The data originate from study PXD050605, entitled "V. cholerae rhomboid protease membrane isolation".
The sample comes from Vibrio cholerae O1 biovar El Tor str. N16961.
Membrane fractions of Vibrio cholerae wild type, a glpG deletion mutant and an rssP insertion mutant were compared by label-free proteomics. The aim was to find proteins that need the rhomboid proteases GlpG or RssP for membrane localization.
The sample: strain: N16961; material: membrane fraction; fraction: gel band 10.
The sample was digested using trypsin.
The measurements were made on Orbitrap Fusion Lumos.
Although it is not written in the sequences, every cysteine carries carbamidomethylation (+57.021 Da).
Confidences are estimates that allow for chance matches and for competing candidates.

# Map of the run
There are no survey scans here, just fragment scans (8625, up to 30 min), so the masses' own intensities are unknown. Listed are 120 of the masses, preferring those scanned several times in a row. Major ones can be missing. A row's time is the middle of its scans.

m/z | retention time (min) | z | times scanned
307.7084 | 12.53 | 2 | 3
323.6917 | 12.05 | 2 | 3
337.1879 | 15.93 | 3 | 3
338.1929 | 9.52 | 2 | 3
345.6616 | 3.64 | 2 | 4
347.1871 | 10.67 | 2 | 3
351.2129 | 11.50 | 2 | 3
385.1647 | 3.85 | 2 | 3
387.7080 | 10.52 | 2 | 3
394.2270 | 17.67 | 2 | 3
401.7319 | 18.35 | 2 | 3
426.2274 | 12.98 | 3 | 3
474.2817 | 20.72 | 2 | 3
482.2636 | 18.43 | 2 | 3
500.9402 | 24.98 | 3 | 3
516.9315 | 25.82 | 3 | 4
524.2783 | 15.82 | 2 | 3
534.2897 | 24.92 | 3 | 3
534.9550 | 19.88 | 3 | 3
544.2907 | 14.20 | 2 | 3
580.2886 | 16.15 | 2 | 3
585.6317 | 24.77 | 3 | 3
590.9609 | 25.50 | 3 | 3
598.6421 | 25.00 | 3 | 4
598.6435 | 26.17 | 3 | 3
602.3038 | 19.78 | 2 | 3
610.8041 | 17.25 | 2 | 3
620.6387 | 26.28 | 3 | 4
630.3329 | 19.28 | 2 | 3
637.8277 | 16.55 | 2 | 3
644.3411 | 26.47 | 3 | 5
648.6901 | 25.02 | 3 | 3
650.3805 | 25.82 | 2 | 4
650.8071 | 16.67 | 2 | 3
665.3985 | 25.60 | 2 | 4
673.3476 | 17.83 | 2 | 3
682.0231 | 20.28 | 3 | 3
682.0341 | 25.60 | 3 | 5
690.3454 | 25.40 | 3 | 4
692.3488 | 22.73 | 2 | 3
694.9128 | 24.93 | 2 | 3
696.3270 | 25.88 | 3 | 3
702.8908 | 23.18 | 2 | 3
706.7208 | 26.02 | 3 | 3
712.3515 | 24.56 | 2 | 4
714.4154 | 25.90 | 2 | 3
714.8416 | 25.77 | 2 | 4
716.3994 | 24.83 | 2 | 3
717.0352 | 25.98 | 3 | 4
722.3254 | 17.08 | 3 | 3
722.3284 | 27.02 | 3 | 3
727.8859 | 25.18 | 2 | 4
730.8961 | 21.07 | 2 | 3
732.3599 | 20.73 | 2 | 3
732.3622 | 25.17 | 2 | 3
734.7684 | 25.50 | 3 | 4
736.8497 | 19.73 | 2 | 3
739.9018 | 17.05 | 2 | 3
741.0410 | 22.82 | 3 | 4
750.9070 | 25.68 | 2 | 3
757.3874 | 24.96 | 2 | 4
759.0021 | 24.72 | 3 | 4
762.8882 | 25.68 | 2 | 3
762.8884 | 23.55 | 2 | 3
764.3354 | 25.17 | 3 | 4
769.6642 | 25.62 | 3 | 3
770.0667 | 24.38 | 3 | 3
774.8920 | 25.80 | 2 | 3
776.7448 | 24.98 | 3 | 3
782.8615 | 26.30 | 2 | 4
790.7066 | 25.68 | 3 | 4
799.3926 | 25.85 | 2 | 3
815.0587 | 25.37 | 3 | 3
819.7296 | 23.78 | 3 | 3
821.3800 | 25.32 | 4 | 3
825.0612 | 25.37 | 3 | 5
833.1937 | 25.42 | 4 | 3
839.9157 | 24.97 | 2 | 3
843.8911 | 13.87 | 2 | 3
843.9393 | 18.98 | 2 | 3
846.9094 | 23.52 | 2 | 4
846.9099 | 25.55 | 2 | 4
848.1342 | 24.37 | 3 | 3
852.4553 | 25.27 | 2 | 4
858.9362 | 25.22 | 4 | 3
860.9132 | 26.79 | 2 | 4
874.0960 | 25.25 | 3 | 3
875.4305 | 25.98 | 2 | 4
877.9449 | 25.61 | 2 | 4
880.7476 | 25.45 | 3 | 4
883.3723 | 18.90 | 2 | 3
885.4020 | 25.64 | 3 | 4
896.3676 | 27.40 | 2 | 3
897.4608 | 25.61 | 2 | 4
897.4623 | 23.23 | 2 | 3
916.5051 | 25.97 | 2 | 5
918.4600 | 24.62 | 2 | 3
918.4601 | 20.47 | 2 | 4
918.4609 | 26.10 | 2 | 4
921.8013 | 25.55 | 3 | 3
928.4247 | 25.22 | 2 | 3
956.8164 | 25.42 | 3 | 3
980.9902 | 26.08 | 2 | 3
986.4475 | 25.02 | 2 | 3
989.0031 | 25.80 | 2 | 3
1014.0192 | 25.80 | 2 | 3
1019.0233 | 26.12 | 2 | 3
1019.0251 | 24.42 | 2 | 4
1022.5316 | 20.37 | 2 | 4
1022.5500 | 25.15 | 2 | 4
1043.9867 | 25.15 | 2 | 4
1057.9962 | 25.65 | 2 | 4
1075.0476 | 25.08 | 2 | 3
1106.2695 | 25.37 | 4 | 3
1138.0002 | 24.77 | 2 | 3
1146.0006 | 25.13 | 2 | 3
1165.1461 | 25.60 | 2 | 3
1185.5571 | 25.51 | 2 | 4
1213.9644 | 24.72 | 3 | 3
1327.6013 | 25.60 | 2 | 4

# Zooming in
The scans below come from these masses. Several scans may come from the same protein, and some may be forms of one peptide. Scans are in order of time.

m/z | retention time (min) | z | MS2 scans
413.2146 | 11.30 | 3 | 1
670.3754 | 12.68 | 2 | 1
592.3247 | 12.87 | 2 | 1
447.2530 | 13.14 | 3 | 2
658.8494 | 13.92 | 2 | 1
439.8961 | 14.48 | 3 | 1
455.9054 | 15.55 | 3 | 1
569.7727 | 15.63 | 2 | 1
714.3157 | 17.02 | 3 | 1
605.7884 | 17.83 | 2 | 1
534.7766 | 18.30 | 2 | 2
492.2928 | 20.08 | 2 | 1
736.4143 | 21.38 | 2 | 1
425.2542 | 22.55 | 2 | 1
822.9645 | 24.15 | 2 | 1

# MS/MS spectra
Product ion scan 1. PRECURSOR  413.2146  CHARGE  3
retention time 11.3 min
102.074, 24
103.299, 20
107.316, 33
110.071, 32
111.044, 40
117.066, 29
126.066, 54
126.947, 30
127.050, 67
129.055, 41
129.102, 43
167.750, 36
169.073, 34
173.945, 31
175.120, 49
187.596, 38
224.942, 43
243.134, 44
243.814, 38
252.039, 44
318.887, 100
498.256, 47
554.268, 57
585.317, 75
Peak labels: 175.12 = y1 +R | 585.32 = y5 | 498.26 = y9++ | 243.13 = b2 +LE | 554.27 = y10-NH3++ | 110.07 = immonium H
Sequence: LESVSHHSSVR - 0.90
From: CopG family transcriptional regulator (VC_A0333, Q9KMK6)

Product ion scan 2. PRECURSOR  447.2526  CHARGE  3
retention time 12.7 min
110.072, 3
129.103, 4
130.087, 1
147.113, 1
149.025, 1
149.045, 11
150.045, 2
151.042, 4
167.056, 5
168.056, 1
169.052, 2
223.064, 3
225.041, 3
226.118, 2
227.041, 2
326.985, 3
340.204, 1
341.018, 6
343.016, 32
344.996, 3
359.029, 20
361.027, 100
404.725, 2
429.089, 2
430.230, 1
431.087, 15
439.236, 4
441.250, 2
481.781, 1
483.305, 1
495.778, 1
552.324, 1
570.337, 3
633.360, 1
Peak labels: 147.11 = y1 +K | 633.36 = y6 | 483.31 = b4 | 570.34 = b5 +S | 404.73 = b7++ +HT | 129.10 = y1-H2O | 130.09 = y1-NH3 | 552.32 = b5-H2O | 439.24 = b8-H2O++ | 495.78 = b9-H2O++ | 441.25 = prec-H2O+++ | 110.07 = immonium H
Sequence: RLNVSHTSIANK - 0.90
From: HTH-type transcriptional regulatory protein TyrR (VC_1308, Q9KSE9)

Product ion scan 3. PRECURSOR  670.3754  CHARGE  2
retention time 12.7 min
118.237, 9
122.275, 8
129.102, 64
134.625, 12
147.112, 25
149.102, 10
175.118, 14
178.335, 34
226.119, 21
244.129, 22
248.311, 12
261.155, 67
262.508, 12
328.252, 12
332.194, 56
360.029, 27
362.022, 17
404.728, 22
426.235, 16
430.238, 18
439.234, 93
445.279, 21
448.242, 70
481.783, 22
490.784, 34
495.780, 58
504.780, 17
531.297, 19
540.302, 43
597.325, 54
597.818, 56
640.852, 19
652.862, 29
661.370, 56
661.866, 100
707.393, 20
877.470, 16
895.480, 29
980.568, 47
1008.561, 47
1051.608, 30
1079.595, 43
Peak labels: 147.11 = y1 +K | 261.16 = y2 +N | 332.19 = y3 +A | 445.28 = y4 +I | 707.39 = b6 | 404.73 = b7++ +T | 895.48 = b8 +S | 448.24 = b8++ | 1008.56 = b9 +I | 504.78 = b9++ | 1079.60 = b10 +A | 540.30 = b10++ | 597.33 = b11++ +N | 129.10 = y1-H2O | 244.13 = y2-NH3 | 877.47 = b8-H2O | 439.23 = b8-H2O++ | 495.78 = b9-H2O++ | 531.30 = b10-H2O++ | 980.57 = a9 | 1051.61 = a10 | 661.37 = prec-H2O++ | 661.87 = prec-NH3++
Sequence: RLNVSHTSIANK - 0.99
From: HTH-type transcriptional regulatory protein TyrR (VC_1308, Q9KSE9)

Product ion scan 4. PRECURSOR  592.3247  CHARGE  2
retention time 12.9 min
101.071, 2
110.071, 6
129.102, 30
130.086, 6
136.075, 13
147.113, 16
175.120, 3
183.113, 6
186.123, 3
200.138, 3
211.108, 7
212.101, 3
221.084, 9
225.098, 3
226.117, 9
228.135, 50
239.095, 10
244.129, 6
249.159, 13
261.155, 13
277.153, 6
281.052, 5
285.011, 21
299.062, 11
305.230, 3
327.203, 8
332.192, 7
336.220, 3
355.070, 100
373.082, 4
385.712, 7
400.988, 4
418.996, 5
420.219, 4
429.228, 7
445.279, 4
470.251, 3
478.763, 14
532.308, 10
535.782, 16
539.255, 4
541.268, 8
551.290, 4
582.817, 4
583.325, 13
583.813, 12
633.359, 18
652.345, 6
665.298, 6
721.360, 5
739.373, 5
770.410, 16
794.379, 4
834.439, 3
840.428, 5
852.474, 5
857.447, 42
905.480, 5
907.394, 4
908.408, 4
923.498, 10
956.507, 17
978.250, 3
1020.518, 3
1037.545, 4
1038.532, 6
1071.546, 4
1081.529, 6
Against scan 2, the neutral mass is about 156.10 Da lighter. Recurring here: that scan's y1 and y6. Shifted by that mass: that scan's b4 to 327.20 (b3 here).
Peak labels: 147.11 = y1 +K | 261.16 = y2 +N | 332.19 = y3 +A | 445.28 = y4 +I | 532.31 = y5 +S | 633.36 = y6 +T | 770.41 = y7 +H | 385.71 = y7++ | 857.45 = y8 +S | 429.23 = y8++ | 956.51 = y9 +V | 478.76 = y9++ | 535.78 = y10++ +N | 228.14 = b2 +LN | 327.20 = b3 +V | 551.29 = b5 +SH | 652.35 = b6 +T | 739.37 = b7 +S | 852.47 = b8 +I | 923.50 = b9 +A | 1037.55 = b10 +N | 129.10 = y1-H2O | 130.09 = y1-NH3 | 244.13 = y2-NH3 | 840.43 = y8-NH3 | 420.22 = y8-H2O++ | 470.25 = y9-NH3++ | 211.11 = b2-NH3 | 721.36 = b7-H2O | 834.44 = b8-H2O | 905.48 = b9-H2O | 1020.52 = b10-NH3 | 200.14 = a2 | 583.33 = prec-H2O++ | 583.81 = prec-NH3++ | 225.10 = internal SH | 110.07 = immonium H
Sequence: LNVSHTSIANK - 0.99
From: HTH-type transcriptional regulatory protein TyrR (VC_1308, Q9KSE9)

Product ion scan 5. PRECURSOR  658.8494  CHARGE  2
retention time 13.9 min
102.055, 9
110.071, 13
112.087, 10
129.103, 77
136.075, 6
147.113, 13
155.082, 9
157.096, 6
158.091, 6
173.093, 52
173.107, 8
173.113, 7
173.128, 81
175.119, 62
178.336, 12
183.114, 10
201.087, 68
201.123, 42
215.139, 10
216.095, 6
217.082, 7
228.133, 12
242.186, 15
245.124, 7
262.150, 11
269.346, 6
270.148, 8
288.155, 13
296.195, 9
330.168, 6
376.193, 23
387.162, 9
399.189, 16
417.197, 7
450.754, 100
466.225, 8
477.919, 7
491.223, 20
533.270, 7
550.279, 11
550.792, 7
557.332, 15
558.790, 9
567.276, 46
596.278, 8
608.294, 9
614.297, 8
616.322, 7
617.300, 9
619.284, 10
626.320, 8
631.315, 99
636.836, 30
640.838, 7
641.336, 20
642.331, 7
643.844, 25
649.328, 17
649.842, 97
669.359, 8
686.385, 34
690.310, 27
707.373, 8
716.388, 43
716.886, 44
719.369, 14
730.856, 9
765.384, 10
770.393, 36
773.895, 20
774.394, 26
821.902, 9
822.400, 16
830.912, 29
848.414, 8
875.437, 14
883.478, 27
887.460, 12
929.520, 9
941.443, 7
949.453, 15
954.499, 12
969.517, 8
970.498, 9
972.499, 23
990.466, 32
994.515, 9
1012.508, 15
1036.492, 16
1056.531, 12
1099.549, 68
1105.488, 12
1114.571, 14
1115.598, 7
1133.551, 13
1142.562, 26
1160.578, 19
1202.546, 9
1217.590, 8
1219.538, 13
Peak labels: 175.12 = y1 +R | 262.15 = y2 +S | 631.32 = y6 | 450.75 = y8++ +LR | 558.79 = y10++ +SE | 201.12 = b2 +SL | 288.16 = b3 +S | 417.20 = b4 +E | 686.39 = b6 +LR | 954.50 = b9 +PNG | 158.09 = y1-NH3 | 245.12 = y2-NH3 | 770.39 = y7-NH3 | 883.48 = y8-NH3 | 1012.51 = y9-NH3 | 1099.55 = y10-NH3 | 550.28 = y10-NH3++ | 183.11 = b2-H2O | 399.19 = b4-H2O | 669.36 = b6-NH3 | 173.13 = a2 | 649.84 = prec-H2O++ | 217.08 = internal SE | 330.17 = internal LSE | 102.06 = immonium E | 112.09 = immonium R-NH3
Sequence: SLSELRPNGTSR - 0.99
From: Transcriptional regulator, TetR family (VC_1741, Q9KRA1)

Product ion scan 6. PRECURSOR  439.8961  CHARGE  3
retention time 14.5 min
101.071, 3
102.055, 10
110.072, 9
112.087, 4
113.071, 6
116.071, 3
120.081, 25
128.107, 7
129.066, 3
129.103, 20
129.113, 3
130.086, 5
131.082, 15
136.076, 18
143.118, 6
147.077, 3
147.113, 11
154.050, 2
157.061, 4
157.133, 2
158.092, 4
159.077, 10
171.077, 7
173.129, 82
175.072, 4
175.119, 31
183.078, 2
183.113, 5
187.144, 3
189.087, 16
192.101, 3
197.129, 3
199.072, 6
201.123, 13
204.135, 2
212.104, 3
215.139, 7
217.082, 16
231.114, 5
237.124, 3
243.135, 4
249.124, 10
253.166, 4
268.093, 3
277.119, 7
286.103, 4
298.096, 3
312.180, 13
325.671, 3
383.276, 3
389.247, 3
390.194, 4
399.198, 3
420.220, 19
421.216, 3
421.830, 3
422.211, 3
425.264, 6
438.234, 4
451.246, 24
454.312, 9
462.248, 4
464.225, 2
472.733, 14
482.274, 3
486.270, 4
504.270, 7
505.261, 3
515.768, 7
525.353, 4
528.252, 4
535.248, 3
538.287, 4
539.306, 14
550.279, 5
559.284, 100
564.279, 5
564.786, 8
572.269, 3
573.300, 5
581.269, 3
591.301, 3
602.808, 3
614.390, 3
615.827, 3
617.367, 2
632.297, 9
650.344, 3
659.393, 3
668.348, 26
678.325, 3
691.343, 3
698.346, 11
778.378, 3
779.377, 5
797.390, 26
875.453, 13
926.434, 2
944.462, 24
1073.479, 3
Relative to scan 5, the neutral mass is about 0.98 Da heavier. Recurring here: scan 5's b2 and y1. Shifted by that mass, divided by the ion's charge: that scan's y6 to 632.30, y8++ to 451.25, y10++ to 559.28.
Peak labels: 175.12 = y1 +R | 420.22 = y4 +GTS | 535.25 = y5 +N[+0.9840] | 632.30 = y6 +P | 451.25 = y8++ +LR | 515.77 = y9++ +E | 559.28 = y10++ +S | 615.83 = y11++ +L | 201.12 = b2 +SL | 158.09 = y1-NH3 | 550.28 = y10-H2O++ | 183.11 = b2-H2O | 173.13 = a2 | 482.27 = internal LRPN[+0.9840] | 486.27 = internal SELR | 102.06 = immonium E | 112.09 = immonium R-NH3 | 129.11 = immonium R
Sequence: SLSELRPN[+0.9840]GTSR - 0.99
From: Transcriptional regulator, TetR family (VC_1741, Q9KRA1)

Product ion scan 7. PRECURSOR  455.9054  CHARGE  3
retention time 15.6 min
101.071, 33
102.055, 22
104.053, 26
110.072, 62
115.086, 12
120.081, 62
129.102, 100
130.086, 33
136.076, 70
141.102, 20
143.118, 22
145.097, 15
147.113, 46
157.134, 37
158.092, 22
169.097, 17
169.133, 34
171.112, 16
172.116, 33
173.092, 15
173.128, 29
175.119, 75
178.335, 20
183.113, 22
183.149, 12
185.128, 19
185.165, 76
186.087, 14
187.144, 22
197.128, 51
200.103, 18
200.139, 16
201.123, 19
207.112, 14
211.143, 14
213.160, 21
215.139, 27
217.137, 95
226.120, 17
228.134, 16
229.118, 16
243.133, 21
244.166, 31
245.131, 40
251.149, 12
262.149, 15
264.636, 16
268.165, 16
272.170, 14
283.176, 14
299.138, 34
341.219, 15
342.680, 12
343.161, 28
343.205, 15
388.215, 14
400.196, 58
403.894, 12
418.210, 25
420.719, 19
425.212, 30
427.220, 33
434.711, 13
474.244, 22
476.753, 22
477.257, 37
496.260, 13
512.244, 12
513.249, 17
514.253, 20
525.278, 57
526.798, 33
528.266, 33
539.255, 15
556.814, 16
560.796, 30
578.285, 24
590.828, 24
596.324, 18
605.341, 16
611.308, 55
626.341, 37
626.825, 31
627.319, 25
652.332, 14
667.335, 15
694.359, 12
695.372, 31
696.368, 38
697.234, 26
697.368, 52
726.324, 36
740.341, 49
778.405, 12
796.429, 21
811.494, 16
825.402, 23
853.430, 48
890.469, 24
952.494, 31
Peak labels: 175.12 = y1 +R | 262.15 = y2 +S | 425.21 = y3 +Y | 611.31 = y5 +SV | 726.32 = y6 +D | 825.40 = y7 +V | 477.26 = y8++ +K | 578.29 = y10++ +SD | 418.21 = y11+++ +P | 211.14 = b2 +LP | 158.09 = y1-NH3 | 183.15 = a2 | 136.08 = immonium Y
Sequence: LPSDKVDSVYSR - 0.90
From: Glycerol-3-phosphate transporter (VC_A0137, Q9KN29)

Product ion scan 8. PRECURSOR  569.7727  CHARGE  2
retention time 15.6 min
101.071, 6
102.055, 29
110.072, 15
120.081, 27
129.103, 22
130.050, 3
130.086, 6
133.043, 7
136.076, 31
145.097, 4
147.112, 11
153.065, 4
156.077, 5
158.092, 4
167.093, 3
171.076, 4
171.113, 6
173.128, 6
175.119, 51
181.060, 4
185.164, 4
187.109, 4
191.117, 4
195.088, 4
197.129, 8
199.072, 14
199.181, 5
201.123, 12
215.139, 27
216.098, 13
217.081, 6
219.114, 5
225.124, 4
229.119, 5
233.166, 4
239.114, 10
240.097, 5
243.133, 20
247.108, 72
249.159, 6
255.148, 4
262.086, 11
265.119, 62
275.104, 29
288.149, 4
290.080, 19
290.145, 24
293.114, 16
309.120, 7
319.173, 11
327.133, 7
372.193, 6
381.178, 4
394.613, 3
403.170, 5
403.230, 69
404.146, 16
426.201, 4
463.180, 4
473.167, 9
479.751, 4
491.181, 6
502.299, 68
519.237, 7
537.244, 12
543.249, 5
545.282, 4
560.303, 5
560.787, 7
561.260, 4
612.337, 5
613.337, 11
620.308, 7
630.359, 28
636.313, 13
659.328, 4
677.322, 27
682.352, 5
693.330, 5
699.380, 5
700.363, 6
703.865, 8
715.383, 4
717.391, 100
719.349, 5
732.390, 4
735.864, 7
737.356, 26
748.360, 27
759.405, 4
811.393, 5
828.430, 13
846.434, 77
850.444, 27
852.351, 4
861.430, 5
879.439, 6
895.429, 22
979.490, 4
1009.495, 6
Peak labels: 175.12 = y1 +R | 290.15 = y2 +D | 403.23 = y3 +L | 502.30 = y4 +V | 630.36 = y5 +Q | 717.39 = y6 +S | 846.43 = y7 +E | 1009.50 = y8 +Y | 293.11 = b2 +EY | 158.09 = y1-NH3 | 613.34 = y5-NH3 | 699.38 = y6-H2O | 700.36 = y6-NH3 | 828.43 = y7-H2O | 275.10 = b2-H2O | 404.15 = b3-H2O | 491.18 = b4-H2O | 102.06 = a1 | 265.12 = a2 | 561.26 = prec-NH3++ | 199.07 = internal ES-H2O | 201.12 = internal LD-CO | 216.10 = internal SQ | 217.08 = internal ES | 229.12 = internal LD | 101.07 = immonium Q | 136.08 = immonium Y
Sequence: EYESQVLDR - 0.99
From: HTH-type transcriptional regulatory protein TyrR (VC_1308, Q9KSE9)

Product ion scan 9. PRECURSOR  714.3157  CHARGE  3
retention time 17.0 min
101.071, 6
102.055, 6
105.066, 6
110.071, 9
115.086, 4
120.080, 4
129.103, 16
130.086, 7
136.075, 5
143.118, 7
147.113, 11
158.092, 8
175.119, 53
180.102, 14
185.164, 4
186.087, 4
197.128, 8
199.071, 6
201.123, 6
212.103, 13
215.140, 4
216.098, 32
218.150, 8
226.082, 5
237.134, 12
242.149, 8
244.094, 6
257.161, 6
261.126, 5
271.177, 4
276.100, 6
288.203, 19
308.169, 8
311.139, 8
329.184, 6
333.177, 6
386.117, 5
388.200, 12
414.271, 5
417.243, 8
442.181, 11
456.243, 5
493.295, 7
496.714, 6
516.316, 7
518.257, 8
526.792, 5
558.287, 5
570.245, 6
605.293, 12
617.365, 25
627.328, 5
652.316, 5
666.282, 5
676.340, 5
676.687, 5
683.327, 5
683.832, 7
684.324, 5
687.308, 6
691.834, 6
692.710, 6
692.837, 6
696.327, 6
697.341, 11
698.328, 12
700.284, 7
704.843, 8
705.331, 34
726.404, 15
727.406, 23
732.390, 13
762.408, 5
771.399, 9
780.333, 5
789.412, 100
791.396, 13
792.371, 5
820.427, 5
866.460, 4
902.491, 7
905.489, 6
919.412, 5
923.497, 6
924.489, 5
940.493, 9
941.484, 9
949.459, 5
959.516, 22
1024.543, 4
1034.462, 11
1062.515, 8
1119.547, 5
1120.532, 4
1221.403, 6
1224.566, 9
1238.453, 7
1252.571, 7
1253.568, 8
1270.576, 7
Peak labels: none
Sequence: unidentified

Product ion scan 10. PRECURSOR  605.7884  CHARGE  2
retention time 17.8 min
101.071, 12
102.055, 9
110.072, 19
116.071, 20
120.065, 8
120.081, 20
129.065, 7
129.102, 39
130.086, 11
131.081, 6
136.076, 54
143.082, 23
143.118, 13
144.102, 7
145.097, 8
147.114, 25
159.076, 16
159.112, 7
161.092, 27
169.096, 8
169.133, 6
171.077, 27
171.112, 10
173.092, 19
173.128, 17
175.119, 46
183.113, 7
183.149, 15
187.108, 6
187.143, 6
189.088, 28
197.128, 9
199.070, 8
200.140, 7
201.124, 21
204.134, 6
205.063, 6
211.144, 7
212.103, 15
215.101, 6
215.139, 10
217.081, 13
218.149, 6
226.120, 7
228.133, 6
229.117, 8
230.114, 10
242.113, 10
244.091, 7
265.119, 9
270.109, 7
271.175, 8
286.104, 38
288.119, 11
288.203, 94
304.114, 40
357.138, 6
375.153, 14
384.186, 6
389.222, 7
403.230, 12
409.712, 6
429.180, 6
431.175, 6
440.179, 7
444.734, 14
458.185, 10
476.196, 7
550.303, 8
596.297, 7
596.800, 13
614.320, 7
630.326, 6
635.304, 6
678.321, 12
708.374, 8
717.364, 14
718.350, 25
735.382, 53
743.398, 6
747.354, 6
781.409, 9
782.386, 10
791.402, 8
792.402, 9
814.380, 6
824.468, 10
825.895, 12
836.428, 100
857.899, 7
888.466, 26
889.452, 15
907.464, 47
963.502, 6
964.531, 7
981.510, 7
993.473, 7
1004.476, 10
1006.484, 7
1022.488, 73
Peak labels: 175.12 = y1 +R | 288.20 = y2 +L | 403.23 = y3 +D | 550.30 = y4 +F | 735.38 = y6 +QG | 836.43 = y7 +T | 907.46 = y8 +A | 1022.49 = y9 +D | 189.09 = b2 +ST | 304.11 = b3 +D | 375.15 = b4 +A | 476.20 = b5 +T | 271.18 = y2-NH3 | 717.36 = y6-H2O | 718.35 = y6-NH3 | 409.71 = y7-H2O++ | 889.45 = y8-H2O | 1004.48 = y9-H2O | 171.08 = b2-H2O | 286.10 = b3-H2O | 357.14 = b4-H2O | 458.19 = b5-H2O | 161.09 = a2 | 145.10 = internal AT-CO | 173.09 = internal AT | 199.07 = internal TD-H2O | 201.12 = internal DL-CO | 212.10 = internal TQ-H2O | 217.08 = internal TD | 229.12 = internal DL | 230.11 = internal TQ | 270.11 = internal TDA-H2O | 288.12 = internal TDA | 101.07 = immonium Q | 120.08 = immonium F
Sequence: STDATQGFDLR - 0.99
From: Uncharacterized protein (VC_1607, Q9KRM9)

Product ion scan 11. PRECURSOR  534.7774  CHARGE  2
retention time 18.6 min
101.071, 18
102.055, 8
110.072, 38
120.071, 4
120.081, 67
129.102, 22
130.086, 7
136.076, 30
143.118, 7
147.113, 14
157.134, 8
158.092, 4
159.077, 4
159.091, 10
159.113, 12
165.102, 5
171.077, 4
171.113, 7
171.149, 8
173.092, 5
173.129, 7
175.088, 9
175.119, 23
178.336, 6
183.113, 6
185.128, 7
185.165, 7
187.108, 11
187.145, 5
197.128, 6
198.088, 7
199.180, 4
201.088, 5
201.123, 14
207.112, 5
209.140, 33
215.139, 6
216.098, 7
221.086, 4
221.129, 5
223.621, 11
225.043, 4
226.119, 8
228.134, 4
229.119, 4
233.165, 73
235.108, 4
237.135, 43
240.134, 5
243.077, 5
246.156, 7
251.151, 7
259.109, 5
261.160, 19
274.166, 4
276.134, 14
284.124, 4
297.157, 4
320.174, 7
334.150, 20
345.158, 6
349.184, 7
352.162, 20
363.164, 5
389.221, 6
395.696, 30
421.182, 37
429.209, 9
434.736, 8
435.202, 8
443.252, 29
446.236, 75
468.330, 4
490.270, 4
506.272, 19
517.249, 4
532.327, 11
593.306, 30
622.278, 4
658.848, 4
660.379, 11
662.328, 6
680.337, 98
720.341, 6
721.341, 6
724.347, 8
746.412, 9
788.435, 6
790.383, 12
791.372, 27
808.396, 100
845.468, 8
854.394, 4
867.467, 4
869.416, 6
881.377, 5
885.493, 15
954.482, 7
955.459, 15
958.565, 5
Peak labels: 175.12 = y1 +R | 349.18 = y3 +SS | 446.24 = y4 +P | 223.62 = y4++ | 593.31 = y5 +F | 297.16 = y5++ | 680.34 = y6 +S | 808.40 = y7 +Q | 955.46 = y8 +F | 261.16 = b2 +LF | 389.22 = b3 +Q | 158.09 = y1-NH3 | 429.21 = y4-NH3 | 662.33 = y6-H2O | 791.37 = y7-NH3 | 395.70 = y7-H2O++ | 790.38 = b7-NH3 | 233.17 = a2 | 198.09 = internal QS-H2O | 207.11 = internal SF-CO | 216.10 = internal QS | 235.11 = internal SF | 276.13 = internal FQ | 345.16 = internal FQS-H2O | 363.16 = internal FQS | 101.07 = immonium Q | 120.08 = immonium F
Sequence: LFQSFPSSR - 0.99
From: HTH-type transcriptional regulatory protein TyrR (VC_1308, Q9KSE9)

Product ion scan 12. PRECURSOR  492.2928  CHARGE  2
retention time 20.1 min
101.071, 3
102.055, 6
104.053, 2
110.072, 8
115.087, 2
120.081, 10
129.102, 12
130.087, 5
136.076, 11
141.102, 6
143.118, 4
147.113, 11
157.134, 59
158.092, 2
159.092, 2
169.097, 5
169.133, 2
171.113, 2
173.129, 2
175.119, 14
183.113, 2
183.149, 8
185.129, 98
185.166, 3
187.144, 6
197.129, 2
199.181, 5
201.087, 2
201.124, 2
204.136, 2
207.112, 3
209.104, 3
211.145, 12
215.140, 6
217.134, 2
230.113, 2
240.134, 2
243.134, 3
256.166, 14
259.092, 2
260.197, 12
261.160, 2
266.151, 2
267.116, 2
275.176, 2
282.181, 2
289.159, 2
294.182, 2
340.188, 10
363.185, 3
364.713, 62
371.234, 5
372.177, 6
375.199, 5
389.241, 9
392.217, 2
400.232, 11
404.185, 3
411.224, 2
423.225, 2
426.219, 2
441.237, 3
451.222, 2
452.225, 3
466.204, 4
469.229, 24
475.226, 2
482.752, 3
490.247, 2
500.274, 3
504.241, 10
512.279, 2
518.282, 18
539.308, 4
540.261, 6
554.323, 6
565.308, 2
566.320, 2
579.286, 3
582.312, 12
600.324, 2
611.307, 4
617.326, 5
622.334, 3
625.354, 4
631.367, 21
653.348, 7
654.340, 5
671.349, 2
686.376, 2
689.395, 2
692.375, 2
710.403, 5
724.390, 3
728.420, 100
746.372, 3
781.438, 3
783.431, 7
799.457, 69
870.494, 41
Peak labels: 175.12 = y1 +R | 631.37 = y6 | 728.42 = y7 +P | 364.71 = y7++ | 799.46 = y8 +A | 400.23 = y8++ | 185.13 = b2 +AI | 256.17 = b3 +A | 158.09 = y1-NH3 | 710.40 = y7-H2O | 781.44 = y8-H2O | 157.13 = a2 | 141.10 = internal AP-CO | 169.10 = internal AP | 282.18 = internal IAP
Sequence: AIAPTAAGRR - 0.55
From: ATP-dependent helicase HrpB (VC_0601, Q9KUC1), if the peptide is right
Likely interfering peptide: ILTQAEAEIEAER, 3+, precursor 491.59. Ions: 375.20 = y3 | 504.24 = y4 | 617.33 = y5 | 746.37 = y6

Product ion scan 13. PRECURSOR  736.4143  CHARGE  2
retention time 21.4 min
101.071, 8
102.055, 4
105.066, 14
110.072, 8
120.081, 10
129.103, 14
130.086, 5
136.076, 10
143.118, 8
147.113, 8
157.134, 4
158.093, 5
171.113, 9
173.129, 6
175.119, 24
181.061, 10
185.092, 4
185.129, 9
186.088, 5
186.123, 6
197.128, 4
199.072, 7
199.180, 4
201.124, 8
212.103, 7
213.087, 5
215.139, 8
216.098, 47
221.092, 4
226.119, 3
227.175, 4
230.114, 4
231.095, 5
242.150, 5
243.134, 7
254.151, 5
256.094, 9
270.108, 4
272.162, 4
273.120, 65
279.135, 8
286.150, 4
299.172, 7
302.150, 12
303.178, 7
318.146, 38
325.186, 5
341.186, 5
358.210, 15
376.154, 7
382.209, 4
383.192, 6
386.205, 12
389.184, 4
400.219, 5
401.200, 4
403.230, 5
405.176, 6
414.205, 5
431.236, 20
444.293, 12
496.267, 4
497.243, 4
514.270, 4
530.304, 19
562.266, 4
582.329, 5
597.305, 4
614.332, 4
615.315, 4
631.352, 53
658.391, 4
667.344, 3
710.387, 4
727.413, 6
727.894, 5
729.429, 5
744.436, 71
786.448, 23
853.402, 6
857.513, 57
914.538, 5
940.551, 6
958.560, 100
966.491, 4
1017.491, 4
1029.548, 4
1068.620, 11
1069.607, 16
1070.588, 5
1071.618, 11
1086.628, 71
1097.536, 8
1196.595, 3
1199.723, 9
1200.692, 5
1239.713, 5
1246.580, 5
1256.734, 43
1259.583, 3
Peak labels: 175.12 = y1 +R | 303.18 = y2 +Q | 431.24 = y3 +Q | 530.30 = y4 +V | 631.35 = y5 +T | 744.44 = y6 +L | 857.51 = y7 +L | 958.56 = y8 +T | 1086.63 = y9 +Q | 1199.72 = y10 +L | 1256.73 = y11 +G | 216.10 = b2 +SQ | 273.12 = b3 +G | 386.21 = b4 +L | 615.32 = b6 +QT | 158.09 = y1-NH3 | 286.15 = y2-NH3 | 414.21 = y3-NH3 | 614.33 = y5-NH3 | 940.55 = y8-H2O | 1068.62 = y9-H2O | 1069.61 = y9-NH3 | 1239.71 = y11-NH3 | 199.07 = b2-NH3 | 256.09 = b3-NH3 | 597.31 = b6-H2O | 710.39 = b7-H2O | 358.21 = a4 | 727.41 = prec-H2O++ | 143.12 = internal GL-CO | 171.11 = internal GL | 173.13 = internal TV-CO | 186.09 = internal QG | 197.13 = internal TL-H2O | 199.18 = internal LL-CO | 201.12 = internal TV | 212.10 = internal QT-H2O | 215.14 = internal TL | 227.18 = internal LL | 230.11 = internal QT | 242.15 = internal LQ | 299.17 = internal QGL | 400.22 = internal GLQT | 101.07 = immonium Q
Sequence: SQGLQTLLTVQQR - 0.99
From: FxsA protein (VC_2696, Q9KNN5)

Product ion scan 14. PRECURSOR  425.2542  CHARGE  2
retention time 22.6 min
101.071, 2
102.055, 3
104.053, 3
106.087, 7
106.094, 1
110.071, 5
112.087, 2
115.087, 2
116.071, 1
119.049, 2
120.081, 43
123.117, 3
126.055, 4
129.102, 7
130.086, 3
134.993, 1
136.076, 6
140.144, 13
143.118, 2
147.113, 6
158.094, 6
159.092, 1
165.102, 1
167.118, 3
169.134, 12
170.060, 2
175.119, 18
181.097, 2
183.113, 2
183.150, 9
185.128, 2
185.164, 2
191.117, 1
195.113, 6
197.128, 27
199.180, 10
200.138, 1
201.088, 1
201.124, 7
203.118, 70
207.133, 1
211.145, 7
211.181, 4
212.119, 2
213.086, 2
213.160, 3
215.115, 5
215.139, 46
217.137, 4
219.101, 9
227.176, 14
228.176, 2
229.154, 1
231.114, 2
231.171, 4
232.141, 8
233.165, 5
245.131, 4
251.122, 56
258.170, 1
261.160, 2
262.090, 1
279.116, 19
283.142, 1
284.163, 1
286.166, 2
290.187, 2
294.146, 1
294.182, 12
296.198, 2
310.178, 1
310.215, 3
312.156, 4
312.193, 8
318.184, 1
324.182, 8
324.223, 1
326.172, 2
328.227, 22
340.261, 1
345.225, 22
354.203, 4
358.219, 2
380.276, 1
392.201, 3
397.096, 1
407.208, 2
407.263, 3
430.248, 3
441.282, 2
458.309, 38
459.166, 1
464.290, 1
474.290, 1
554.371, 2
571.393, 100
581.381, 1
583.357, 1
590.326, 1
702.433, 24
Peak labels: 175.12 = y1 +R | 232.14 = y2 +G | 345.23 = y3 +I | 458.31 = y4 +L | 571.39 = y5 +L | 702.43 = y6 +M | 279.12 = b2 +FM | 392.20 = b3 +L | 158.09 = y1-NH3 | 215.12 = y2-NH3 | 441.28 = y4-NH3 | 554.37 = y5-NH3 | 251.12 = a2 | 199.18 = internal LL-CO | 217.14 = internal ML-CO | 227.18 = internal LL | 245.13 = internal ML | 340.26 = internal LLI | 358.22 = internal MLL | 104.05 = immonium M | 112.09 = immonium R-NH3 | 120.08 = immonium F
Sequence: FMLLIGR - 0.99
From: Transcriptional regulator, TetR family (VC_1741, Q9KRA1)

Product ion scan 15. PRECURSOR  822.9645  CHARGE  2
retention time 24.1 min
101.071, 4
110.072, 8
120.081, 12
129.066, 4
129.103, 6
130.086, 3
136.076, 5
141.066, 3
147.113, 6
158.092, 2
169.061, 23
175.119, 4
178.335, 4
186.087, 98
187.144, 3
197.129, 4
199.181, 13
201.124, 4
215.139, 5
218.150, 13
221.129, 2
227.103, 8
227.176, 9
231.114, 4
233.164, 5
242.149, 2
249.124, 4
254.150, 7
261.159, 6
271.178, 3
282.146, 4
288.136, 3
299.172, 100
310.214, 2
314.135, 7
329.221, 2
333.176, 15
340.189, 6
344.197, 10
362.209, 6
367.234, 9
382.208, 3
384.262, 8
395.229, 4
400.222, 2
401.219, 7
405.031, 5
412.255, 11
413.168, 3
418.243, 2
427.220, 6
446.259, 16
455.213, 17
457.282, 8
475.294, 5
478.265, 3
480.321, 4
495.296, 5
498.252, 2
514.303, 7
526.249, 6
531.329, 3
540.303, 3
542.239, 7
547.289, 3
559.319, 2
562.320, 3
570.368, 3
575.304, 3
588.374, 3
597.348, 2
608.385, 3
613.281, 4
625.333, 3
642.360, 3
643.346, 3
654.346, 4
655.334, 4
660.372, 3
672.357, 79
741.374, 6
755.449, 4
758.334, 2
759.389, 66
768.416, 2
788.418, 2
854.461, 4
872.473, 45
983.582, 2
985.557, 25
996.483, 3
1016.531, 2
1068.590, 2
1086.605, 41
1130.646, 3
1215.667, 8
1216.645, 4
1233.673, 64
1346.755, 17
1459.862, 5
Peak labels: 147.11 = y1 +K | 218.15 = y2 +A | 333.18 = y3 +D | 446.26 = y4 +I | 575.30 = y5 +E | 672.36 = y6 +P | 759.39 = y7 +S | 872.47 = y8 +L | 985.56 = y9 +L | 1086.61 = y10 +T | 1233.67 = y11 +F | 1346.76 = y12 +I | 186.09 = b2 +GQ | 299.17 = b3 +L | 412.26 = b4 +I | 559.32 = b5 +F | 660.37 = b6 +T | 129.10 = y1-H2O | 130.09 = y1-NH3 | 201.12 = y2-NH3 | 654.35 = y6-H2O | 655.33 = y6-NH3 | 741.37 = y7-H2O | 854.46 = y8-H2O | 1068.59 = y10-H2O | 1215.67 = y11-H2O | 1216.65 = y11-NH3 | 169.06 = b2-NH3 | 282.15 = b3-NH3 | 395.23 = b4-NH3 | 642.36 = b6-H2O | 643.35 = b6-NH3 | 755.45 = b7-H2O | 158.09 = a2 | 271.18 = a3 | 384.26 = a4 | 531.33 = a5 | 187.14 = internal TL-CO | 197.13 = internal TL-H2O | 199.18 = internal LI-CO | 215.14 = internal TL | 221.13 = internal FT-CO | 227.10 = internal PE | 227.18 = internal LI | 231.11 = internal FT-H2O | 233.16 = internal IF-CO | 242.15 = internal QL | 249.12 = internal FT | 261.16 = internal IF | 314.14 = internal SPE | 340.19 = internal PEI | 344.20 = internal IFT-H2O | 362.21 = internal IFT | 427.22 = internal LSPE | 455.21 = internal PEID | 475.29 = internal LIFT | 526.25 = internal PEIDA | 101.07 = immonium Q | 120.08 = immonium F
Sequence: GQLIFTLLSPEIDAK - 0.99
From: Uncharacterized protein (VC_1607, Q9KRM9)

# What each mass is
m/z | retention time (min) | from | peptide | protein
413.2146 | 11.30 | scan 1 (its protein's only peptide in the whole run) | LESVSHHSSVR | CopG family transcriptional regulator (Q9KMK6) (rests on one peptide)
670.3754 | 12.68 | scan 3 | RLNVSHTSIANK | HTH-type transcriptional regulatory protein TyrR (Q9KSE9)
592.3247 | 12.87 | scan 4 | LNVSHTSIANK | HTH-type transcriptional regulatory protein TyrR (Q9KSE9)
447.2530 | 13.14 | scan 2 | RLNVSHTSIANK | HTH-type transcriptional regulatory protein TyrR (Q9KSE9)
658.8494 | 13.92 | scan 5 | SLSELRPNGTSR | Transcriptional regulator, TetR family (Q9KRA1)
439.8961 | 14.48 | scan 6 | SLSELRPN[+0.9840]GTSR | Transcriptional regulator, TetR family (Q9KRA1)
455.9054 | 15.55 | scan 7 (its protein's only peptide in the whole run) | LPSDKVDSVYSR | Glycerol-3-phosphate transporter (Q9KN29) (rests on one peptide)
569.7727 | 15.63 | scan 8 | EYESQVLDR | HTH-type transcriptional regulatory protein TyrR (Q9KSE9)
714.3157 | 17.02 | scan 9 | unknown | -
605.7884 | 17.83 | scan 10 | STDATQGFDLR | Uncharacterized protein (Q9KRM9)
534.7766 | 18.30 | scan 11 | LFQSFPSSR | HTH-type transcriptional regulatory protein TyrR (Q9KSE9)
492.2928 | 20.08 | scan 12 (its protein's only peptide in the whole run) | AIAPTAAGRR (uncertain) | ATP-dependent helicase HrpB (Q9KUC1), if the peptide is right (rests on one peptide)
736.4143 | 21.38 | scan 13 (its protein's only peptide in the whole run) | SQGLQTLLTVQQR | FxsA protein (Q9KNN5) (rests on one peptide)
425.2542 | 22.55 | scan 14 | FMLLIGR | Transcriptional regulator, TetR family (Q9KRA1)
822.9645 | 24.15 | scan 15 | GQLIFTLLSPEIDAK | Uncharacterized protein (Q9KRM9)

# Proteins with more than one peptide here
- Scans 2, 3, 4, 8 and 11: 4 peptides of HTH-type transcriptional regulatory protein TyrR (VC_1308, Q9KSE9). These scans cover residues 471-488 and 493-504 of its 513 residues.
- Scans 5, 6 and 14: 2 peptides of Transcriptional regulator, TetR family (VC_1741, Q9KRA1). These scans cover residues 113-131 of its 224 residues.
- Scans 10 and 15: 2 peptides of Uncharacterized protein (VC_1607, Q9KRM9). These scans cover residues 68-82 and 289-299 of its 324 residues.